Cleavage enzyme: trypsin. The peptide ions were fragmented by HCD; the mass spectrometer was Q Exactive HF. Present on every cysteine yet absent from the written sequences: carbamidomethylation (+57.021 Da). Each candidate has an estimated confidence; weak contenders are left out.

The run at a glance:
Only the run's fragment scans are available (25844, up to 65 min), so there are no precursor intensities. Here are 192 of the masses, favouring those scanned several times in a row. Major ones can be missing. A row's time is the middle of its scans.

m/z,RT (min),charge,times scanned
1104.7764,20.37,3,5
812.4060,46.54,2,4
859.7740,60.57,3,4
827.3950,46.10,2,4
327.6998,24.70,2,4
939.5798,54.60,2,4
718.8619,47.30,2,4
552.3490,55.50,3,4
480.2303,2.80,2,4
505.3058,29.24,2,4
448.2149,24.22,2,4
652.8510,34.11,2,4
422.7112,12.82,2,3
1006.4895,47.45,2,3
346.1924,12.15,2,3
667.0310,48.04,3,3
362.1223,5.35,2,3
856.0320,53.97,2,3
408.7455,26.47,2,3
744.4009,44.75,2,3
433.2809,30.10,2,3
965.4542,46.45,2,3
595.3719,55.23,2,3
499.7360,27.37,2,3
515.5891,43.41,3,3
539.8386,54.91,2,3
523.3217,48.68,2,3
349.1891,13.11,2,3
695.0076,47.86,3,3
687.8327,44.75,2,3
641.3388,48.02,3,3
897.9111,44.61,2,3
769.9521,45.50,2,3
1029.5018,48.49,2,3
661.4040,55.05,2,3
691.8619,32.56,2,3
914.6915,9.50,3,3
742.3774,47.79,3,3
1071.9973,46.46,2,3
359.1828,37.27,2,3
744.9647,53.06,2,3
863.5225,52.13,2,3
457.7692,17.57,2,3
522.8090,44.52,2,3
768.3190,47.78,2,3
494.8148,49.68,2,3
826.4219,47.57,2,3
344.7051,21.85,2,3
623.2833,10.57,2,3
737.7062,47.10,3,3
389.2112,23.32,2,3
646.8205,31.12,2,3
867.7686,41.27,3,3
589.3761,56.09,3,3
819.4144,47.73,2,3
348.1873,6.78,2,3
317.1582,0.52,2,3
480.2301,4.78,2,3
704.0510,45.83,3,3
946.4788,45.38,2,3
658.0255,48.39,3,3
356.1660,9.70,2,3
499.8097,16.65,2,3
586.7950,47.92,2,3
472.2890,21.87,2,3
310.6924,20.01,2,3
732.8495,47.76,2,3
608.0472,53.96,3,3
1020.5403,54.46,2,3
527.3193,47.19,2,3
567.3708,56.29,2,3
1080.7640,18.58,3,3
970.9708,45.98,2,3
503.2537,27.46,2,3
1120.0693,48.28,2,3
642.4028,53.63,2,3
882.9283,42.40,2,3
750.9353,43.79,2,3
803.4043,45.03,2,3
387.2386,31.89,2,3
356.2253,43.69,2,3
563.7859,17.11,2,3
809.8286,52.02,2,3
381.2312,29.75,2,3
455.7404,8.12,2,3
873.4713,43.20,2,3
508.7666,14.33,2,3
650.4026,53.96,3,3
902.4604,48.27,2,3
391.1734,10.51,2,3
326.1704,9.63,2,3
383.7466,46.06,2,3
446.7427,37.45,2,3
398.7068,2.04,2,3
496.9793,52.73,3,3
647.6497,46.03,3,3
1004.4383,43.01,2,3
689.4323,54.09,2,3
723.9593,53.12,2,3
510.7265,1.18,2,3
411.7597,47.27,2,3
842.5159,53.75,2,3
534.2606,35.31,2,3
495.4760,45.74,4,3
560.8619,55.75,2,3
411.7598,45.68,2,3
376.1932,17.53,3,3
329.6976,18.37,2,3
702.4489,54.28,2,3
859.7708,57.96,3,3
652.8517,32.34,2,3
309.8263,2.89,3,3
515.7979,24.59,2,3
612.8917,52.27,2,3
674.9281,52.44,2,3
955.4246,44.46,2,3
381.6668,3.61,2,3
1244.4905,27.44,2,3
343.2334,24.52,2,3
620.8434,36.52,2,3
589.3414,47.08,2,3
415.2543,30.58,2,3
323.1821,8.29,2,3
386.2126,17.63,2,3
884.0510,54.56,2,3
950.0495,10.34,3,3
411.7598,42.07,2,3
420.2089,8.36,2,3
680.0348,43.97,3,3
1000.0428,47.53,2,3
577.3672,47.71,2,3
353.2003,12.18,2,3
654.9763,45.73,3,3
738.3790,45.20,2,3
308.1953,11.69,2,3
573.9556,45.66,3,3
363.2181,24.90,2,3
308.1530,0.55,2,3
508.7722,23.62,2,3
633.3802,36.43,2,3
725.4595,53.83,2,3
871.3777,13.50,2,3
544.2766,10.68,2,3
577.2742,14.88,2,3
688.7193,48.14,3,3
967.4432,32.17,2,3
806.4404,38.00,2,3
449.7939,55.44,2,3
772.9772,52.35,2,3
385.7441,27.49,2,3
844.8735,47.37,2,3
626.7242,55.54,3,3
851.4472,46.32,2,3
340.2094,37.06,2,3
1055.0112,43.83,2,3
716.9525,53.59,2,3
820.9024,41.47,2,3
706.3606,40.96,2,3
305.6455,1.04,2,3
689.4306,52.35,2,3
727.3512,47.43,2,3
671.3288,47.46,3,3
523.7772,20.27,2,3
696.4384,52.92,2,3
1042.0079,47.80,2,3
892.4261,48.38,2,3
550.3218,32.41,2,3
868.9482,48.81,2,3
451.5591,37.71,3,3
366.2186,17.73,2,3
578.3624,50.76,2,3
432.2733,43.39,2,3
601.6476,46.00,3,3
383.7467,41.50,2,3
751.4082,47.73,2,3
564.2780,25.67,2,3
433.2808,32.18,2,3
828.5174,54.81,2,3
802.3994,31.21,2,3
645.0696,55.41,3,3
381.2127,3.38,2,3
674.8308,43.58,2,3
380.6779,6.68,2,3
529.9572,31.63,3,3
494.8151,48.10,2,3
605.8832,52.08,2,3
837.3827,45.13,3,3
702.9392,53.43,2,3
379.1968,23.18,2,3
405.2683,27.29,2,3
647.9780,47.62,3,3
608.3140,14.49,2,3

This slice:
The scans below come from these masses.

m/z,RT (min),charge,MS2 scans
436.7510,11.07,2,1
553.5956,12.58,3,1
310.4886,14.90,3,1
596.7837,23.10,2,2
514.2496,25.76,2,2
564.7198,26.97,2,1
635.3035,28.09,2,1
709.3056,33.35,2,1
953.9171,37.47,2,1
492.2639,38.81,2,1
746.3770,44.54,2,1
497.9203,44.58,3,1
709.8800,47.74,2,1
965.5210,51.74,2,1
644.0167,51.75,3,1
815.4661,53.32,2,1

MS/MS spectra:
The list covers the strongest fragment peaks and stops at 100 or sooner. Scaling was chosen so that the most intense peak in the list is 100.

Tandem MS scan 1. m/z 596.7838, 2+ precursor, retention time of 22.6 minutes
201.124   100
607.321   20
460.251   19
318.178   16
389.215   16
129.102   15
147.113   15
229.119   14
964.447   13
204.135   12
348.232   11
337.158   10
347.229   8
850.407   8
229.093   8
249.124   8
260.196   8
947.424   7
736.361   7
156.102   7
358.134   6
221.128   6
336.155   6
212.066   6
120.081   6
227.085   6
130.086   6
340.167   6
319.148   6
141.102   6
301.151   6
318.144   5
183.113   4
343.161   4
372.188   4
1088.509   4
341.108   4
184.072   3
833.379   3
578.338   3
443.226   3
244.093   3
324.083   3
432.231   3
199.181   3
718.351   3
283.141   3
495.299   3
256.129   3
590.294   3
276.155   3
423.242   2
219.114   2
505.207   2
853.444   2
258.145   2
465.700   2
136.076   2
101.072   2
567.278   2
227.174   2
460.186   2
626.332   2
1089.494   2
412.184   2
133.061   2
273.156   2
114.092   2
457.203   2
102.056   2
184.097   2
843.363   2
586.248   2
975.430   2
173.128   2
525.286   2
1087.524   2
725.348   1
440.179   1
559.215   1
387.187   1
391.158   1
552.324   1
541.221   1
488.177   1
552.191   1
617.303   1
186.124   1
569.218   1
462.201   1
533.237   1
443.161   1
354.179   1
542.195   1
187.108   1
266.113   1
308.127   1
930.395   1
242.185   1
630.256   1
Proposed sequence: DINNEFAANGK - near certain
Identified fragments: 201.124 (a2), 607.321 (y6), 460.251 (y5), 318.178 (y3), 389.215 (y4), 129.102 (y1-H2O), 147.113 (y1), 229.119 (b2), 964.447 (y9), 204.135 (y2), 850.407 (y8), 229.093 (internal NN), 947.424 (y9-NH3), 736.361 (y7), 358.134 (internal NNE), 120.081 (imm. F), 130.086 (y1-NH3), 301.151 (y3-NH3), 343.161 (b3), 372.188 (y4-NH3), 833.379 (y8-NH3), 443.226 (y5-NH3), 244.093 (internal NE), 718.351 (y7-H2O), 590.294 (y6-NH3), 219.114 (internal FA), 505.207 (internal NNEF), 457.203 (b4), 102.056 (imm. E), 586.248 (b5), 440.179 (b4-NH3), 186.124 (y2-H2O), 569.218 (b5-NH3), 462.201 (internal NEFA), 187.108 (y2-NH3)

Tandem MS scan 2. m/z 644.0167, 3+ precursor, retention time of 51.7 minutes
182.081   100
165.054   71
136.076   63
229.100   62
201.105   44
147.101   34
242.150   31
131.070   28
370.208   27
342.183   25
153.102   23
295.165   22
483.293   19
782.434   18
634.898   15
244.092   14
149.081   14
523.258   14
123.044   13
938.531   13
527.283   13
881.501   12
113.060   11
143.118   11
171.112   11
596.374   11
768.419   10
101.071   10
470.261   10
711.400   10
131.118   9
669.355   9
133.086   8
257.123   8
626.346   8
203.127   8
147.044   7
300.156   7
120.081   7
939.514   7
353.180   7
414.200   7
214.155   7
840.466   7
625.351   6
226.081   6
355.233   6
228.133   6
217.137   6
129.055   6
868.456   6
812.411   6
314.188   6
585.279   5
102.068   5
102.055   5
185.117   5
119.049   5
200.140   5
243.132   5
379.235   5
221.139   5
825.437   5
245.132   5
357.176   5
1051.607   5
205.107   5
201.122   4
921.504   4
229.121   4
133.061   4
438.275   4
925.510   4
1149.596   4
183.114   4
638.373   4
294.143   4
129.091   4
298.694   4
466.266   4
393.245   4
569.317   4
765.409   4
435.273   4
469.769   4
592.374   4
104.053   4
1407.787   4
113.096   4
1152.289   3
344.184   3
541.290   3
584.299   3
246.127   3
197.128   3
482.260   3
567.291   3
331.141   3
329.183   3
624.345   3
Proposed sequence: LQQLIDAVGIENIPMIY - near certain
Identified fragments: 182.081 (y1), 136.076 (imm. Y), 242.150 (b2), 370.208 (b3), 342.183 (internal IPM), 295.165 (y2), 483.293 (b4), 782.434 (b7), 523.258 (y4), 938.531 (b9), 881.501 (b8), 596.374 (b5), 101.071 (imm. Q), 470.261 (internal QLID), 711.400 (b6), 300.156 (internal IDA), 353.180 (b3-NH3), 414.200 (internal GIEN), 214.155 (a2), 355.233 (internal QLI), 228.133 (internal AVG), 102.055 (imm. E), 357.176 (internal IEN), 1051.607 (b10), 921.504 (b9-NH3), 466.266 (b4-NH3), 765.409 (b7-NH3), 104.053 (imm. M), 1407.787 (b13)

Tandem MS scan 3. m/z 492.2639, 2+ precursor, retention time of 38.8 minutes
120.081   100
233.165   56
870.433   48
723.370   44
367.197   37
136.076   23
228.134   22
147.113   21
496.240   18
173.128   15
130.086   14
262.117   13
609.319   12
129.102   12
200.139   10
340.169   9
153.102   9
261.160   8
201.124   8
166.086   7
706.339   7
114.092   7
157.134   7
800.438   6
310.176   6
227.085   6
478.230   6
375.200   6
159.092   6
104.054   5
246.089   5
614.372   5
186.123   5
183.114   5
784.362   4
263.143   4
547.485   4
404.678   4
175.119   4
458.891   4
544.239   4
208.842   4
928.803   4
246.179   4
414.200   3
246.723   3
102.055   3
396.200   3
Proposed sequence: IFNLEGYK - near certain
Identified fragments: 120.081 (imm. F), 233.165 (a2), 870.433 (y7), 723.370 (y6), 367.197 (y3), 136.076 (imm. Y), 228.134 (internal NL), 147.113 (y1), 496.240 (y4), 130.086 (y1-NH3), 262.117 (internal FN), 609.319 (y5), 129.102 (y1-H2O), 200.139 (internal NL-CO), 261.160 (b2), 706.339 (y6-NH3), 310.176 (y2), 478.230 (y4-H2O), 375.200 (b3), 414.200 (internal NLEG), 102.055 (imm. E)

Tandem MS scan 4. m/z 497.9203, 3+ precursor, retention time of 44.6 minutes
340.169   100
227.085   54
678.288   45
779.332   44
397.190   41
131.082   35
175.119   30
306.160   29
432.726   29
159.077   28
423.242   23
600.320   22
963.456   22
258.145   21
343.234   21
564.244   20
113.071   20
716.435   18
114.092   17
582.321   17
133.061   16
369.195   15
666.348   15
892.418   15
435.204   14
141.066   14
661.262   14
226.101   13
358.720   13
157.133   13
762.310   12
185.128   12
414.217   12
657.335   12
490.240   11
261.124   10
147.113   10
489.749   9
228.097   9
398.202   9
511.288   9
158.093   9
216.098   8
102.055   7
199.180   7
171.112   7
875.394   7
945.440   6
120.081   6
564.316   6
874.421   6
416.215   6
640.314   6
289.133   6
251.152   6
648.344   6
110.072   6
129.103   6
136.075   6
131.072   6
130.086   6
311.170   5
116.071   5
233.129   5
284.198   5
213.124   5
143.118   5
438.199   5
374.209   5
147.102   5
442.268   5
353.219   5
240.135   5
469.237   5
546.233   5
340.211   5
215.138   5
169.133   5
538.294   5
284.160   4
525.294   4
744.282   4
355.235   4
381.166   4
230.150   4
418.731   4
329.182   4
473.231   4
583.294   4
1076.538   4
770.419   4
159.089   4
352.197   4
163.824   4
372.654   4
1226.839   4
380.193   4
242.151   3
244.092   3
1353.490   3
Proposed sequence: GTSGLLALTNEEMR - near certain
Identified fragments: 678.288 (y5), 779.332 (y6), 131.082 (a2), 175.119 (y1), 306.160 (y2), 159.077 (b2), 963.456 (y8), 258.145 (internal SGL), 564.244 (y4), 582.321 (b7-H2O), 892.418 (y7), 435.204 (y3), 141.066 (b2-H2O), 661.262 (y5-NH3), 762.310 (y6-NH3), 228.097 (b3-H2O), 398.202 (b5-H2O), 511.288 (b6-H2O), 158.093 (y1-NH3), 102.055 (imm. E), 875.394 (y7-NH3), 945.440 (y8-H2O), 416.215 (b5), 289.133 (y2-NH3), 311.170 (internal LTN-H2O), 284.198 (internal GLL), 438.199 (y7-NH3(2+)), 240.135 (internal SGL-H2O), 546.233 (y4-H2O), 355.235 (internal GLLA), 381.166 (y6-H2O(2+)), 329.182 (internal LTN), 473.231 (y8-H2O(2+)), 1076.538 (y9)

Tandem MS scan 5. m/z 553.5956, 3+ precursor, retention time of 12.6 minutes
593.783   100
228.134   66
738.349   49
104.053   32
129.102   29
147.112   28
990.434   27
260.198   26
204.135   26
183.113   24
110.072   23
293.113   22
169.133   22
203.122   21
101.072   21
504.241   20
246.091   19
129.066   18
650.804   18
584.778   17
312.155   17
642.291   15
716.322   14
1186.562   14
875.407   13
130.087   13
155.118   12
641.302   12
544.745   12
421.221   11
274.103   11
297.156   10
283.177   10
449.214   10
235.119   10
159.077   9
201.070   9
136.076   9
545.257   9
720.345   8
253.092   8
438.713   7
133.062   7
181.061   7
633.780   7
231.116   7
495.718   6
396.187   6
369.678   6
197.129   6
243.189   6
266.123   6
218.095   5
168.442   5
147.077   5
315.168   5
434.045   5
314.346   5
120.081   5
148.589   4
Proposed sequence: GAVMNPVDHPHGGGEGK - near certain
Identified fragments: 593.783 (y12(2+)), 228.134 (b3), 738.349 (y8), 104.053 (imm. M), 129.102 (y1-H2O), 147.112 (y1), 990.434 (y10), 204.135 (y2), 110.072 (imm. H), 169.133 (internal PV-CO), 203.122 (internal VM-CO), 101.072 (a2), 504.241 (y6), 246.091 (internal MN), 129.066 (b2), 650.804 (y13(2+)), 584.778 (y12-H2O(2+)), 312.155 (internal PVD), 642.291 (y13-NH3(2+)), 716.322 (y14(2+)), 1186.562 (y12), 875.407 (y9), 130.087 (y1-NH3), 641.302 (y7), 449.214 (internal PVDH), 235.119 (internal HP), 545.257 (y11(2+)), 720.345 (y8-H2O), 253.092 (internal DH), 231.116 (internal VM), 495.718 (y10(2+)), 369.678 (y8(2+)), 197.129 (internal PV), 218.095 (internal MN-CO), 315.168 (y3-H2O)

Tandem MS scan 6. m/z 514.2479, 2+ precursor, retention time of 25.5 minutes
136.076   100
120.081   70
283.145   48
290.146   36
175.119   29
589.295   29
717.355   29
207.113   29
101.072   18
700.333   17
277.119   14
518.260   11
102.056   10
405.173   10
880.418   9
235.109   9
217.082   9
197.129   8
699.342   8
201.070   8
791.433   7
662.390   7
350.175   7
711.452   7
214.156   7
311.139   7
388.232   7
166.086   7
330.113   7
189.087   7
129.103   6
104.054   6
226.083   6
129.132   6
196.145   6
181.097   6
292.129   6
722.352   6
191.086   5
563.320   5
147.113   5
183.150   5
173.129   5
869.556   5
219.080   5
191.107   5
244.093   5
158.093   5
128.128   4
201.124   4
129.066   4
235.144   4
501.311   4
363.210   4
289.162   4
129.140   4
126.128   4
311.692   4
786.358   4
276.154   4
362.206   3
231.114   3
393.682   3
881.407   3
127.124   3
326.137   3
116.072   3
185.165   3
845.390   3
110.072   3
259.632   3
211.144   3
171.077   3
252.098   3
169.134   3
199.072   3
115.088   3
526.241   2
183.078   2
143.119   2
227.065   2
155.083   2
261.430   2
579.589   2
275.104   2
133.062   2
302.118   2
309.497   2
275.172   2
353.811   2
Proposed sequence: FYQALDDR - very likely
Identified fragments: 136.076 (imm. Y), 120.081 (imm. F), 283.145 (a2), 290.146 (y2), 175.119 (y1), 589.295 (y5), 717.355 (y6), 101.072 (imm. Q), 700.333 (y6-NH3), 518.260 (y4), 405.173 (y3), 880.418 (y7), 699.342 (y6-H2O), 350.175 (y6-H2O(2+)), 311.139 (b2), 292.129 (internal YQ), 158.093 (y1-NH3), 259.632 (y4(2+))

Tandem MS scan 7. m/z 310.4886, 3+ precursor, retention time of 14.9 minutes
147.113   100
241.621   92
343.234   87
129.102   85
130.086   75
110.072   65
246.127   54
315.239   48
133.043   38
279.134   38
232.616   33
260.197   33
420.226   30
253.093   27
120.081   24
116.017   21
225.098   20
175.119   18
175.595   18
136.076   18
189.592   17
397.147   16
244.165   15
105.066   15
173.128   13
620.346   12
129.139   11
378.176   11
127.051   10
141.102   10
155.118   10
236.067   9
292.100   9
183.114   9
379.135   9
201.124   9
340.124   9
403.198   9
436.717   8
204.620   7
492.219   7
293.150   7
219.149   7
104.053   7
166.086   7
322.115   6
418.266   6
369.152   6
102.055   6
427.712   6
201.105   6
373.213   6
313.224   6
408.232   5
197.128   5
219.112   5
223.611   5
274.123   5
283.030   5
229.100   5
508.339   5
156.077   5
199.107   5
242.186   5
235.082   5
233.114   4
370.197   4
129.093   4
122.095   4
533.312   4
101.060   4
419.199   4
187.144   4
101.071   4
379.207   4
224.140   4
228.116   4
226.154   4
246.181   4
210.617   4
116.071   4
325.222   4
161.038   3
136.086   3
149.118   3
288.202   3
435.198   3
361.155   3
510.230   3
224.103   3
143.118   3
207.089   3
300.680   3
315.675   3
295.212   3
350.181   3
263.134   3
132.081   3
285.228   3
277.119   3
Proposed sequence: GDHSLCLK - near certain
Identified fragments: 147.113 (y1), 129.102 (y1-H2O), 130.086 (y1-NH3), 110.072 (imm. H), 133.043 (imm. C(cam)), 260.197 (y2), 420.226 (y3), 397.147 (b4), 620.346 (y5), 379.135 (b4-H2O), 340.124 (internal DHS), 403.198 (y3-NH3), 436.717 (y7(2+)), 492.219 (b5-H2O), 322.115 (internal DHS-H2O), 369.152 (a4), 427.712 (y7-H2O(2+)), 242.186 (y2-H2O), 370.197 (y6-H2O(2+)), 533.312 (y4), 379.207 (y6(2+)), 210.617 (y3(2+)), 361.155 (internal SLC), 510.230 (b5)

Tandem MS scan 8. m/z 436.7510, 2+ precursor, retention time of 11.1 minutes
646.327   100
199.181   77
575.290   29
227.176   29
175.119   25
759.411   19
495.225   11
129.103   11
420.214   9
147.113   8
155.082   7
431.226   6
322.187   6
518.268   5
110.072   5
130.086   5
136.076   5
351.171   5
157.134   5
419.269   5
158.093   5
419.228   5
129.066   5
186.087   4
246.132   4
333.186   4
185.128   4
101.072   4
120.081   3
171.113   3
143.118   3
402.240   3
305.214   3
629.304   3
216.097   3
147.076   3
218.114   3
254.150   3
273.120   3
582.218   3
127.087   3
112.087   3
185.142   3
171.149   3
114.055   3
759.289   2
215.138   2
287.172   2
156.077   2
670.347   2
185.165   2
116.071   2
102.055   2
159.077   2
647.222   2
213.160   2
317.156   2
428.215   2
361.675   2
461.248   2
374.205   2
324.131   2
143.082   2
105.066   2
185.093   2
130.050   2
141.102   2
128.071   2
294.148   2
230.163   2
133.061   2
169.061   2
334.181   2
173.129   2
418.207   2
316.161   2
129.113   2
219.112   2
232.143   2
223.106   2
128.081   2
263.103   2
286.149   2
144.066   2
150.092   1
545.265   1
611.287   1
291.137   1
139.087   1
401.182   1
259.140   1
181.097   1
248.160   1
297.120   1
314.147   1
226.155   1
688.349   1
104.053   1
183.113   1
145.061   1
Proposed sequence: ILAGGQGTR - near certain
Identified fragments: 646.327 (y7), 199.181 (a2), 575.290 (y6), 227.176 (b2), 175.119 (y1), 759.411 (y8), 518.268 (y5), 157.134 (internal LA-CO), 158.093 (y1-NH3), 129.066 (internal AG), 186.087 (internal GQ), 333.186 (y3), 185.128 (internal LA), 101.072 (imm. Q), 629.304 (y7-NH3), 112.087 (imm. R-NH3), 159.077 (internal GT), 461.248 (y4), 316.161 (y3-NH3), 129.113 (imm. R), 259.140 (y2-NH3), 314.147 (internal AGGQ)

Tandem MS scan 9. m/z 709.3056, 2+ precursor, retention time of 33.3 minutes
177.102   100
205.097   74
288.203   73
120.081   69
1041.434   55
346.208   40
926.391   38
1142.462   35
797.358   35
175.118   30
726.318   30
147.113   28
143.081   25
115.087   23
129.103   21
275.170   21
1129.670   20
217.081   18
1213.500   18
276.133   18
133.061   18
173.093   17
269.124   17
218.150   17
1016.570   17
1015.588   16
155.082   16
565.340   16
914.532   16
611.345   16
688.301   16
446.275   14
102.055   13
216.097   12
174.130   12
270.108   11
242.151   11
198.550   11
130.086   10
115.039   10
Proposed sequence: GFATDEACYDIR - near certain
Identified fragments: 177.102 (a2), 205.097 (b2), 288.203 (y2), 120.081 (imm. F), 1041.434 (y8), 926.391 (y7), 1142.462 (y9), 797.358 (y6), 175.118 (y1), 726.318 (y5), 217.081 (internal TD), 1213.500 (y10), 276.133 (b3), 173.093 (internal AT), 155.082 (internal AT-H2O), 102.055 (imm. E)

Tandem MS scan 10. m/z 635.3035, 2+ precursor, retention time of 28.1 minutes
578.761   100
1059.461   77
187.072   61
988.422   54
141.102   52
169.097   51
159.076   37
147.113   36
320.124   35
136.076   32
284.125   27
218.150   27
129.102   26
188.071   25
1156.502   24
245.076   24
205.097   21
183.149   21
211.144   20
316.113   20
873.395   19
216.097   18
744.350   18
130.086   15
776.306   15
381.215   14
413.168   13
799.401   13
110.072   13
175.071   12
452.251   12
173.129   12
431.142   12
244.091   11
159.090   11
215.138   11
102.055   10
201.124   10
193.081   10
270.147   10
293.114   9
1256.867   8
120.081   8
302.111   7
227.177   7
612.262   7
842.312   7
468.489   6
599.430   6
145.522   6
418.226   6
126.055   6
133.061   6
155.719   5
Proposed sequence: IPADEYEAYAK - near certain
Identified fragments: 578.761 (y10(2+)), 1059.461 (y9), 187.072 (internal AD), 988.422 (y8), 141.102 (internal PA-CO), 169.097 (internal PA), 159.076 (internal AD-CO), 147.113 (y1), 136.076 (imm. Y), 284.125 (internal PAD), 218.150 (y2), 129.102 (y1-H2O), 1156.502 (y10), 245.076 (internal DE), 183.149 (a2), 211.144 (b2), 316.113 (internal ADE), 873.395 (y7), 744.350 (y6), 130.086 (y1-NH3), 381.215 (y3), 413.168 (internal PADE), 452.251 (y4), 102.055 (imm. E), 201.124 (y2-NH3), 293.114 (internal EY)

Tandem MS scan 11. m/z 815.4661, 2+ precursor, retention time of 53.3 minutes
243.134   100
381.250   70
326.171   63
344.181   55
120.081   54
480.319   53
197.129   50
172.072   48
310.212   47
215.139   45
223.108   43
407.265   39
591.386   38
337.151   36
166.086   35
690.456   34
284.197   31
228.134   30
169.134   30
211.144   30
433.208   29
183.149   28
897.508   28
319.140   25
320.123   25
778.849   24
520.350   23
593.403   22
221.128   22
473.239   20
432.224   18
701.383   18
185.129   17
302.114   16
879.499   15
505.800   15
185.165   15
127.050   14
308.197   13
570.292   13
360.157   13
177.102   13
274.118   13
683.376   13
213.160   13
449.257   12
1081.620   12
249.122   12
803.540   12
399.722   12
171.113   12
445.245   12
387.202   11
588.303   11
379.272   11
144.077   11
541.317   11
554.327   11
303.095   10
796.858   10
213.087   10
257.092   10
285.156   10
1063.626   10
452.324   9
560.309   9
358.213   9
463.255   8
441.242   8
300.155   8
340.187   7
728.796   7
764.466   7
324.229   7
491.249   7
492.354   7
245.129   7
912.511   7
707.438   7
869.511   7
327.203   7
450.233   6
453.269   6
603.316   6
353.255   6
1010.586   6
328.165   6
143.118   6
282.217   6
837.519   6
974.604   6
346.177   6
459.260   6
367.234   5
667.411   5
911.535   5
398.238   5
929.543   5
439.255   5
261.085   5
Proposed sequence: IETFPLPVIAVINGF - near certain
Identified fragments: 243.134 (b2), 381.250 (internal PVIA), 326.171 (b3-H2O), 344.181 (b3), 120.081 (imm. F), 480.319 (internal PVIAV), 310.212 (internal LPV), 215.139 (a2), 223.108 (y2), 407.265 (internal PLPV), 591.386 (internal PLPVIA), 337.151 (y3), 166.086 (y1), 284.197 (internal VIA), 433.208 (y4-NH3), 897.508 (b8), 319.140 (y3-H2O), 320.123 (y3-NH3), 520.350 (internal PLPVI), 593.403 (internal PVIAVI), 473.239 (b4-H2O), 432.224 (y4-H2O), 701.383 (b6), 879.499 (b8-H2O), 308.197 (internal PLP), 570.292 (b5-H2O), 683.376 (b6-H2O), 1081.620 (b10), 588.303 (b5), 285.156 (internal ING), 1063.626 (b10-H2O), 560.309 (a5), 358.213 (internal FPL), 463.255 (a4), 491.249 (b4), 912.511 (y9-NH3), 869.511 (a8), 327.203 (internal VIN), 450.233 (y4), 603.316 (y6-NH3), 1010.586 (b9), 328.165 (internal TFP-H2O), 346.177 (internal TFP), 459.260 (internal TFPL), 398.238 (internal AVIN), 929.543 (y9)

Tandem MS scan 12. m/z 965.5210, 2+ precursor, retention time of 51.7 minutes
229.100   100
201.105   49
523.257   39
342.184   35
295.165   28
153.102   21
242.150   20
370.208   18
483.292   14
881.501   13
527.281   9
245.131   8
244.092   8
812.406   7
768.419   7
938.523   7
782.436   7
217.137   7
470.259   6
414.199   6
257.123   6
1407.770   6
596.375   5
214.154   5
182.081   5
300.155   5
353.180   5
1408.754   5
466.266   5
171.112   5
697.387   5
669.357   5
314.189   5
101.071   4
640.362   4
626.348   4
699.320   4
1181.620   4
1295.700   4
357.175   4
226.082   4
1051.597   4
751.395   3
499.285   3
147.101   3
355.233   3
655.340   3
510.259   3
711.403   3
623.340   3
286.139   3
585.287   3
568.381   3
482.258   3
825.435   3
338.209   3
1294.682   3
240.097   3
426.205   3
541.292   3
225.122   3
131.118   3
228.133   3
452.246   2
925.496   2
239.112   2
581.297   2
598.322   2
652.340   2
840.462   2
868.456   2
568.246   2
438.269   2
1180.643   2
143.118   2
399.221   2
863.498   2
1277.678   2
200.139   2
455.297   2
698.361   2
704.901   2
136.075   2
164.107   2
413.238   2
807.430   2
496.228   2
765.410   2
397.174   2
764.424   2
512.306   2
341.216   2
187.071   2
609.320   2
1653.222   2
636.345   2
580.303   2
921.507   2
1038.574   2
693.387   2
Same neutral mass as scan 2, in a different charge state and at about the same time. Recurring here: that scan's b6, b7, b8, b9, b13, y1, y2 and y4.
Proposed sequence: LQQLIDAVGIENIPMIY - near certain
Identified fragments: 523.257 (y4), 342.184 (internal IPM), 295.165 (y2), 242.150 (b2), 370.208 (b3), 483.292 (b4), 881.501 (b8), 938.523 (b9), 782.436 (b7), 470.259 (internal QLID), 414.199 (internal GIEN), 1407.770 (b13), 596.375 (b5), 214.154 (a2), 182.081 (y1), 300.155 (internal IDA), 353.180 (b3-NH3), 466.266 (b4-NH3), 101.071 (imm. Q), 357.175 (internal IEN), 355.233 (internal QLI), 711.403 (b6), 286.139 (internal DAV), 568.381 (a5), 1294.682 (b12), 426.205 (y3), 225.122 (b2-NH3), 228.133 (internal AVG), 1180.643 (b11), 399.221 (internal IDAV), 863.498 (b8-H2O), 1277.678 (b12-NH3), 455.297 (a4), 136.075 (imm. Y), 413.238 (internal LIDA), 765.410 (b7-NH3), 764.424 (b7-H2O), 341.216 (internal AVGI), 636.345 (y5), 921.507 (b9-NH3), 693.387 (b6-H2O)

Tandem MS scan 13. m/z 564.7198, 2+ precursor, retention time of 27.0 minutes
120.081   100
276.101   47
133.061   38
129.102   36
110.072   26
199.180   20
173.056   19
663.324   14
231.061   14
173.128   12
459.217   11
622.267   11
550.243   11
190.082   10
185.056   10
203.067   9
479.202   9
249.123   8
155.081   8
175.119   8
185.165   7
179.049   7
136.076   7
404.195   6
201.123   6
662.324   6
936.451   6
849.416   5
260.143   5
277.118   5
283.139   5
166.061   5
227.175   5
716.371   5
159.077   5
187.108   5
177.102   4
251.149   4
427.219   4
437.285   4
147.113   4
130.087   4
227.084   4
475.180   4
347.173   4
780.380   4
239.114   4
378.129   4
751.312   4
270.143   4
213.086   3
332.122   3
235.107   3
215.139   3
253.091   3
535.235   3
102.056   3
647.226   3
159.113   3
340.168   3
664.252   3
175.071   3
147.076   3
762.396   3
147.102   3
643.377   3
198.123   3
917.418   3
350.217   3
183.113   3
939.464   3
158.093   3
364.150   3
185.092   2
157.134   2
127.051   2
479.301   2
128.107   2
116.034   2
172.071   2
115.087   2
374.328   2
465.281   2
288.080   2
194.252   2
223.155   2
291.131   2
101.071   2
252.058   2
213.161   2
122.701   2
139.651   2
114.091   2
Proposed sequence: DDFESMKPC - near certain
Identified fragments: 120.081 (imm. F), 276.101 (y2), 231.061 (b2), 622.267 (y5), 203.067 (a2), 179.049 (y1), 404.195 (y3), 347.173 (internal SMK), 378.129 (b3), 751.312 (y6), 535.235 (y4), 102.056 (imm. E), 364.150 (internal FES)

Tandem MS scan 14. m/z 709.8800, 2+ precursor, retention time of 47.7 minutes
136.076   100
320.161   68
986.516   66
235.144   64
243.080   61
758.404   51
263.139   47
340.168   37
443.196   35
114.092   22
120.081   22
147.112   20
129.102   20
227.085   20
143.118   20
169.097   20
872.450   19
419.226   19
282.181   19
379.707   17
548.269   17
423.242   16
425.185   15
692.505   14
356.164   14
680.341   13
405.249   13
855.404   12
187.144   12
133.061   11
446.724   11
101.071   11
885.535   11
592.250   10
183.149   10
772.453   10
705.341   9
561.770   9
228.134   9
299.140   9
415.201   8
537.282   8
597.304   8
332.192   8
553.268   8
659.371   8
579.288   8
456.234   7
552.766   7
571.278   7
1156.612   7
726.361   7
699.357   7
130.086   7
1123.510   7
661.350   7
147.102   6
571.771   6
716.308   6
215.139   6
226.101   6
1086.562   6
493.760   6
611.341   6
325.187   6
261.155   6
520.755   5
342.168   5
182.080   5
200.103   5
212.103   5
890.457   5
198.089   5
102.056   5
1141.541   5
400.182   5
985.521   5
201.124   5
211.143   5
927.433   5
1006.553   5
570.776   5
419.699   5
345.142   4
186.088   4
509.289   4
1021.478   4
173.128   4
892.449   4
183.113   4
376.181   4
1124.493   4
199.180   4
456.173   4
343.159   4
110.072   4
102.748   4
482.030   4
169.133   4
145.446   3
Proposed sequence: YVGIPAILTDDNK - near certain
Identified fragments: 136.076 (imm. Y), 320.161 (b3), 986.516 (y9), 235.144 (a2), 263.139 (b2), 147.112 (y1), 129.102 (y1-H2O), 282.181 (internal IPA), 592.250 (y5), 705.341 (y6), 1156.612 (y11), 130.086 (y1-NH3), 493.760 (y9(2+)), 611.341 (internal PAILTD), 261.155 (y2), 376.181 (y3)

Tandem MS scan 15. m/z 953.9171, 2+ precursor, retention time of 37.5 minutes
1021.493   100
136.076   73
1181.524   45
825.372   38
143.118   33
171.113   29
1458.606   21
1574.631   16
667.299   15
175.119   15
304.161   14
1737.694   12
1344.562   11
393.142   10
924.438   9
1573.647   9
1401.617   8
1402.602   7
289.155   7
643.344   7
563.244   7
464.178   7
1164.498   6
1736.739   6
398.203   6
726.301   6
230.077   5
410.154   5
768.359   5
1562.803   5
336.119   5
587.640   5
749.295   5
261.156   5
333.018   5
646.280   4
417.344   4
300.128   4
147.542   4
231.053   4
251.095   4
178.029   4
Proposed sequence: AVYDGGYCPVGTSFEER - near certain
Identified fragments: 1021.493 (y9), 136.076 (imm. Y), 1181.524 (y10), 825.372 (y7), 143.118 (a2), 171.113 (b2), 1458.606 (y13), 667.299 (y5), 175.119 (y1), 304.161 (y2), 1344.562 (y11), 393.142 (internal YDGG), 924.438 (y8), 1573.647 (y14), 1401.617 (y12), 563.244 (b6), 1164.498 (y10-NH3), 1736.739 (y15), 726.301 (b7), 230.077 (internal DGG), 768.359 (y6), 336.119 (internal YDG)

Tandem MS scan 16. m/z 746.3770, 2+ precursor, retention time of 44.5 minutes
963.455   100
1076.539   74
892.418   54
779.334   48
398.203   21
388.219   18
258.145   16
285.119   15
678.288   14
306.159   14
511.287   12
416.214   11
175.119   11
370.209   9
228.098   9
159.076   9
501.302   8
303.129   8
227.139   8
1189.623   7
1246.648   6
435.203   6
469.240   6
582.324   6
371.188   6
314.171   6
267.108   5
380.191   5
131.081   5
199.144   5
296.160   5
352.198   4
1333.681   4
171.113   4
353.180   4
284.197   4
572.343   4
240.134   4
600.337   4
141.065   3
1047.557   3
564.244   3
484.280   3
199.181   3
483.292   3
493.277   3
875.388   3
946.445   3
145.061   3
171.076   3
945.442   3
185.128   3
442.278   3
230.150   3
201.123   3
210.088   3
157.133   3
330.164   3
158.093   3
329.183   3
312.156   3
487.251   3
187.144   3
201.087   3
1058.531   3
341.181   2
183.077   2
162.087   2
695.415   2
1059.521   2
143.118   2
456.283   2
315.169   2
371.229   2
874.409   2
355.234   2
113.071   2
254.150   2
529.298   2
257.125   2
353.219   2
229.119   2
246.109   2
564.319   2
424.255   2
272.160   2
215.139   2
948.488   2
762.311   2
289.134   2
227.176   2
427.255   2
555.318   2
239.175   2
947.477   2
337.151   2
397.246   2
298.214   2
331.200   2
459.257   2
The same neutral mass as scan 4, at another charge and at about the same time. Shared peaks include that scan's y2, y3, y4, y5, y6, y7, y8 and y9.
Proposed sequence: GTSGLLALTNEEMR - near certain
Identified fragments: 963.455 (y8), 1076.539 (y9), 892.418 (y7), 779.334 (y6), 398.203 (b5-H2O), 388.219 (a5), 258.145 (internal SGL), 285.119 (b4-H2O), 678.288 (y5), 306.159 (y2), 511.287 (b6-H2O), 416.214 (b5), 175.119 (y1), 228.098 (b3-H2O), 159.076 (b2), 501.302 (a6), 303.129 (b4), 1189.623 (y10), 1246.648 (y11), 435.203 (y3), 582.324 (b7-H2O), 131.081 (a2), 1333.681 (y12), 171.113 (internal GL), 284.197 (internal GLL), 572.343 (a7), 240.134 (internal SGL-H2O), 600.337 (b7), 141.065 (b2-H2O), 564.244 (y4), 199.181 (internal LL-CO), 875.388 (y7-NH3), 946.445 (y8-H2O 13C), 145.061 (internal SG), 945.442 (y8-H2O), 185.128 (internal LA), 157.133 (internal LA-CO), 158.093 (y1-NH3), 329.183 (internal LTN), 187.144 (internal LT-CO), 1058.531 (y9-H2O), 695.415 (b8-H2O), 1059.521 (y9-NH3), 143.118 (internal GL-CO), 371.229 (internal SGLL), 874.409 (y7-H2O), 355.234 (internal GLLA), 529.298 (b6), 246.109 (b3), 215.139 (internal LT), 762.311 (y6-NH3), 289.134 (y2-NH3), 227.176 (internal LL), 298.214 (internal LLA)

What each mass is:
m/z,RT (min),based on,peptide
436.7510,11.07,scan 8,ILAGGQGTR
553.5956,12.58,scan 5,GAVMNPVDHPHGGGEGK
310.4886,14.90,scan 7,GDHSLCLK
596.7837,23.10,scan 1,DINNEFAANGK
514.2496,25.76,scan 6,FYQALDDR
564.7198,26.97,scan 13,DDFESMKPC
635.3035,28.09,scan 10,IPADEYEAYAK
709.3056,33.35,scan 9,GFATDEACYDIR
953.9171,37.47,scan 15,AVYDGGYCPVGTSFEER
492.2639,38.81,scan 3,IFNLEGYK
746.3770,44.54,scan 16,GTSGLLALTNEEMR
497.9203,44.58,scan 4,GTSGLLALTNEEMR
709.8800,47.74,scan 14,YVGIPAILTDDNK
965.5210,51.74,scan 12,LQQLIDAVGIENIPMIY
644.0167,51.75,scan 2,LQQLIDAVGIENIPMIY
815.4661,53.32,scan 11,IETFPLPVIAVINGF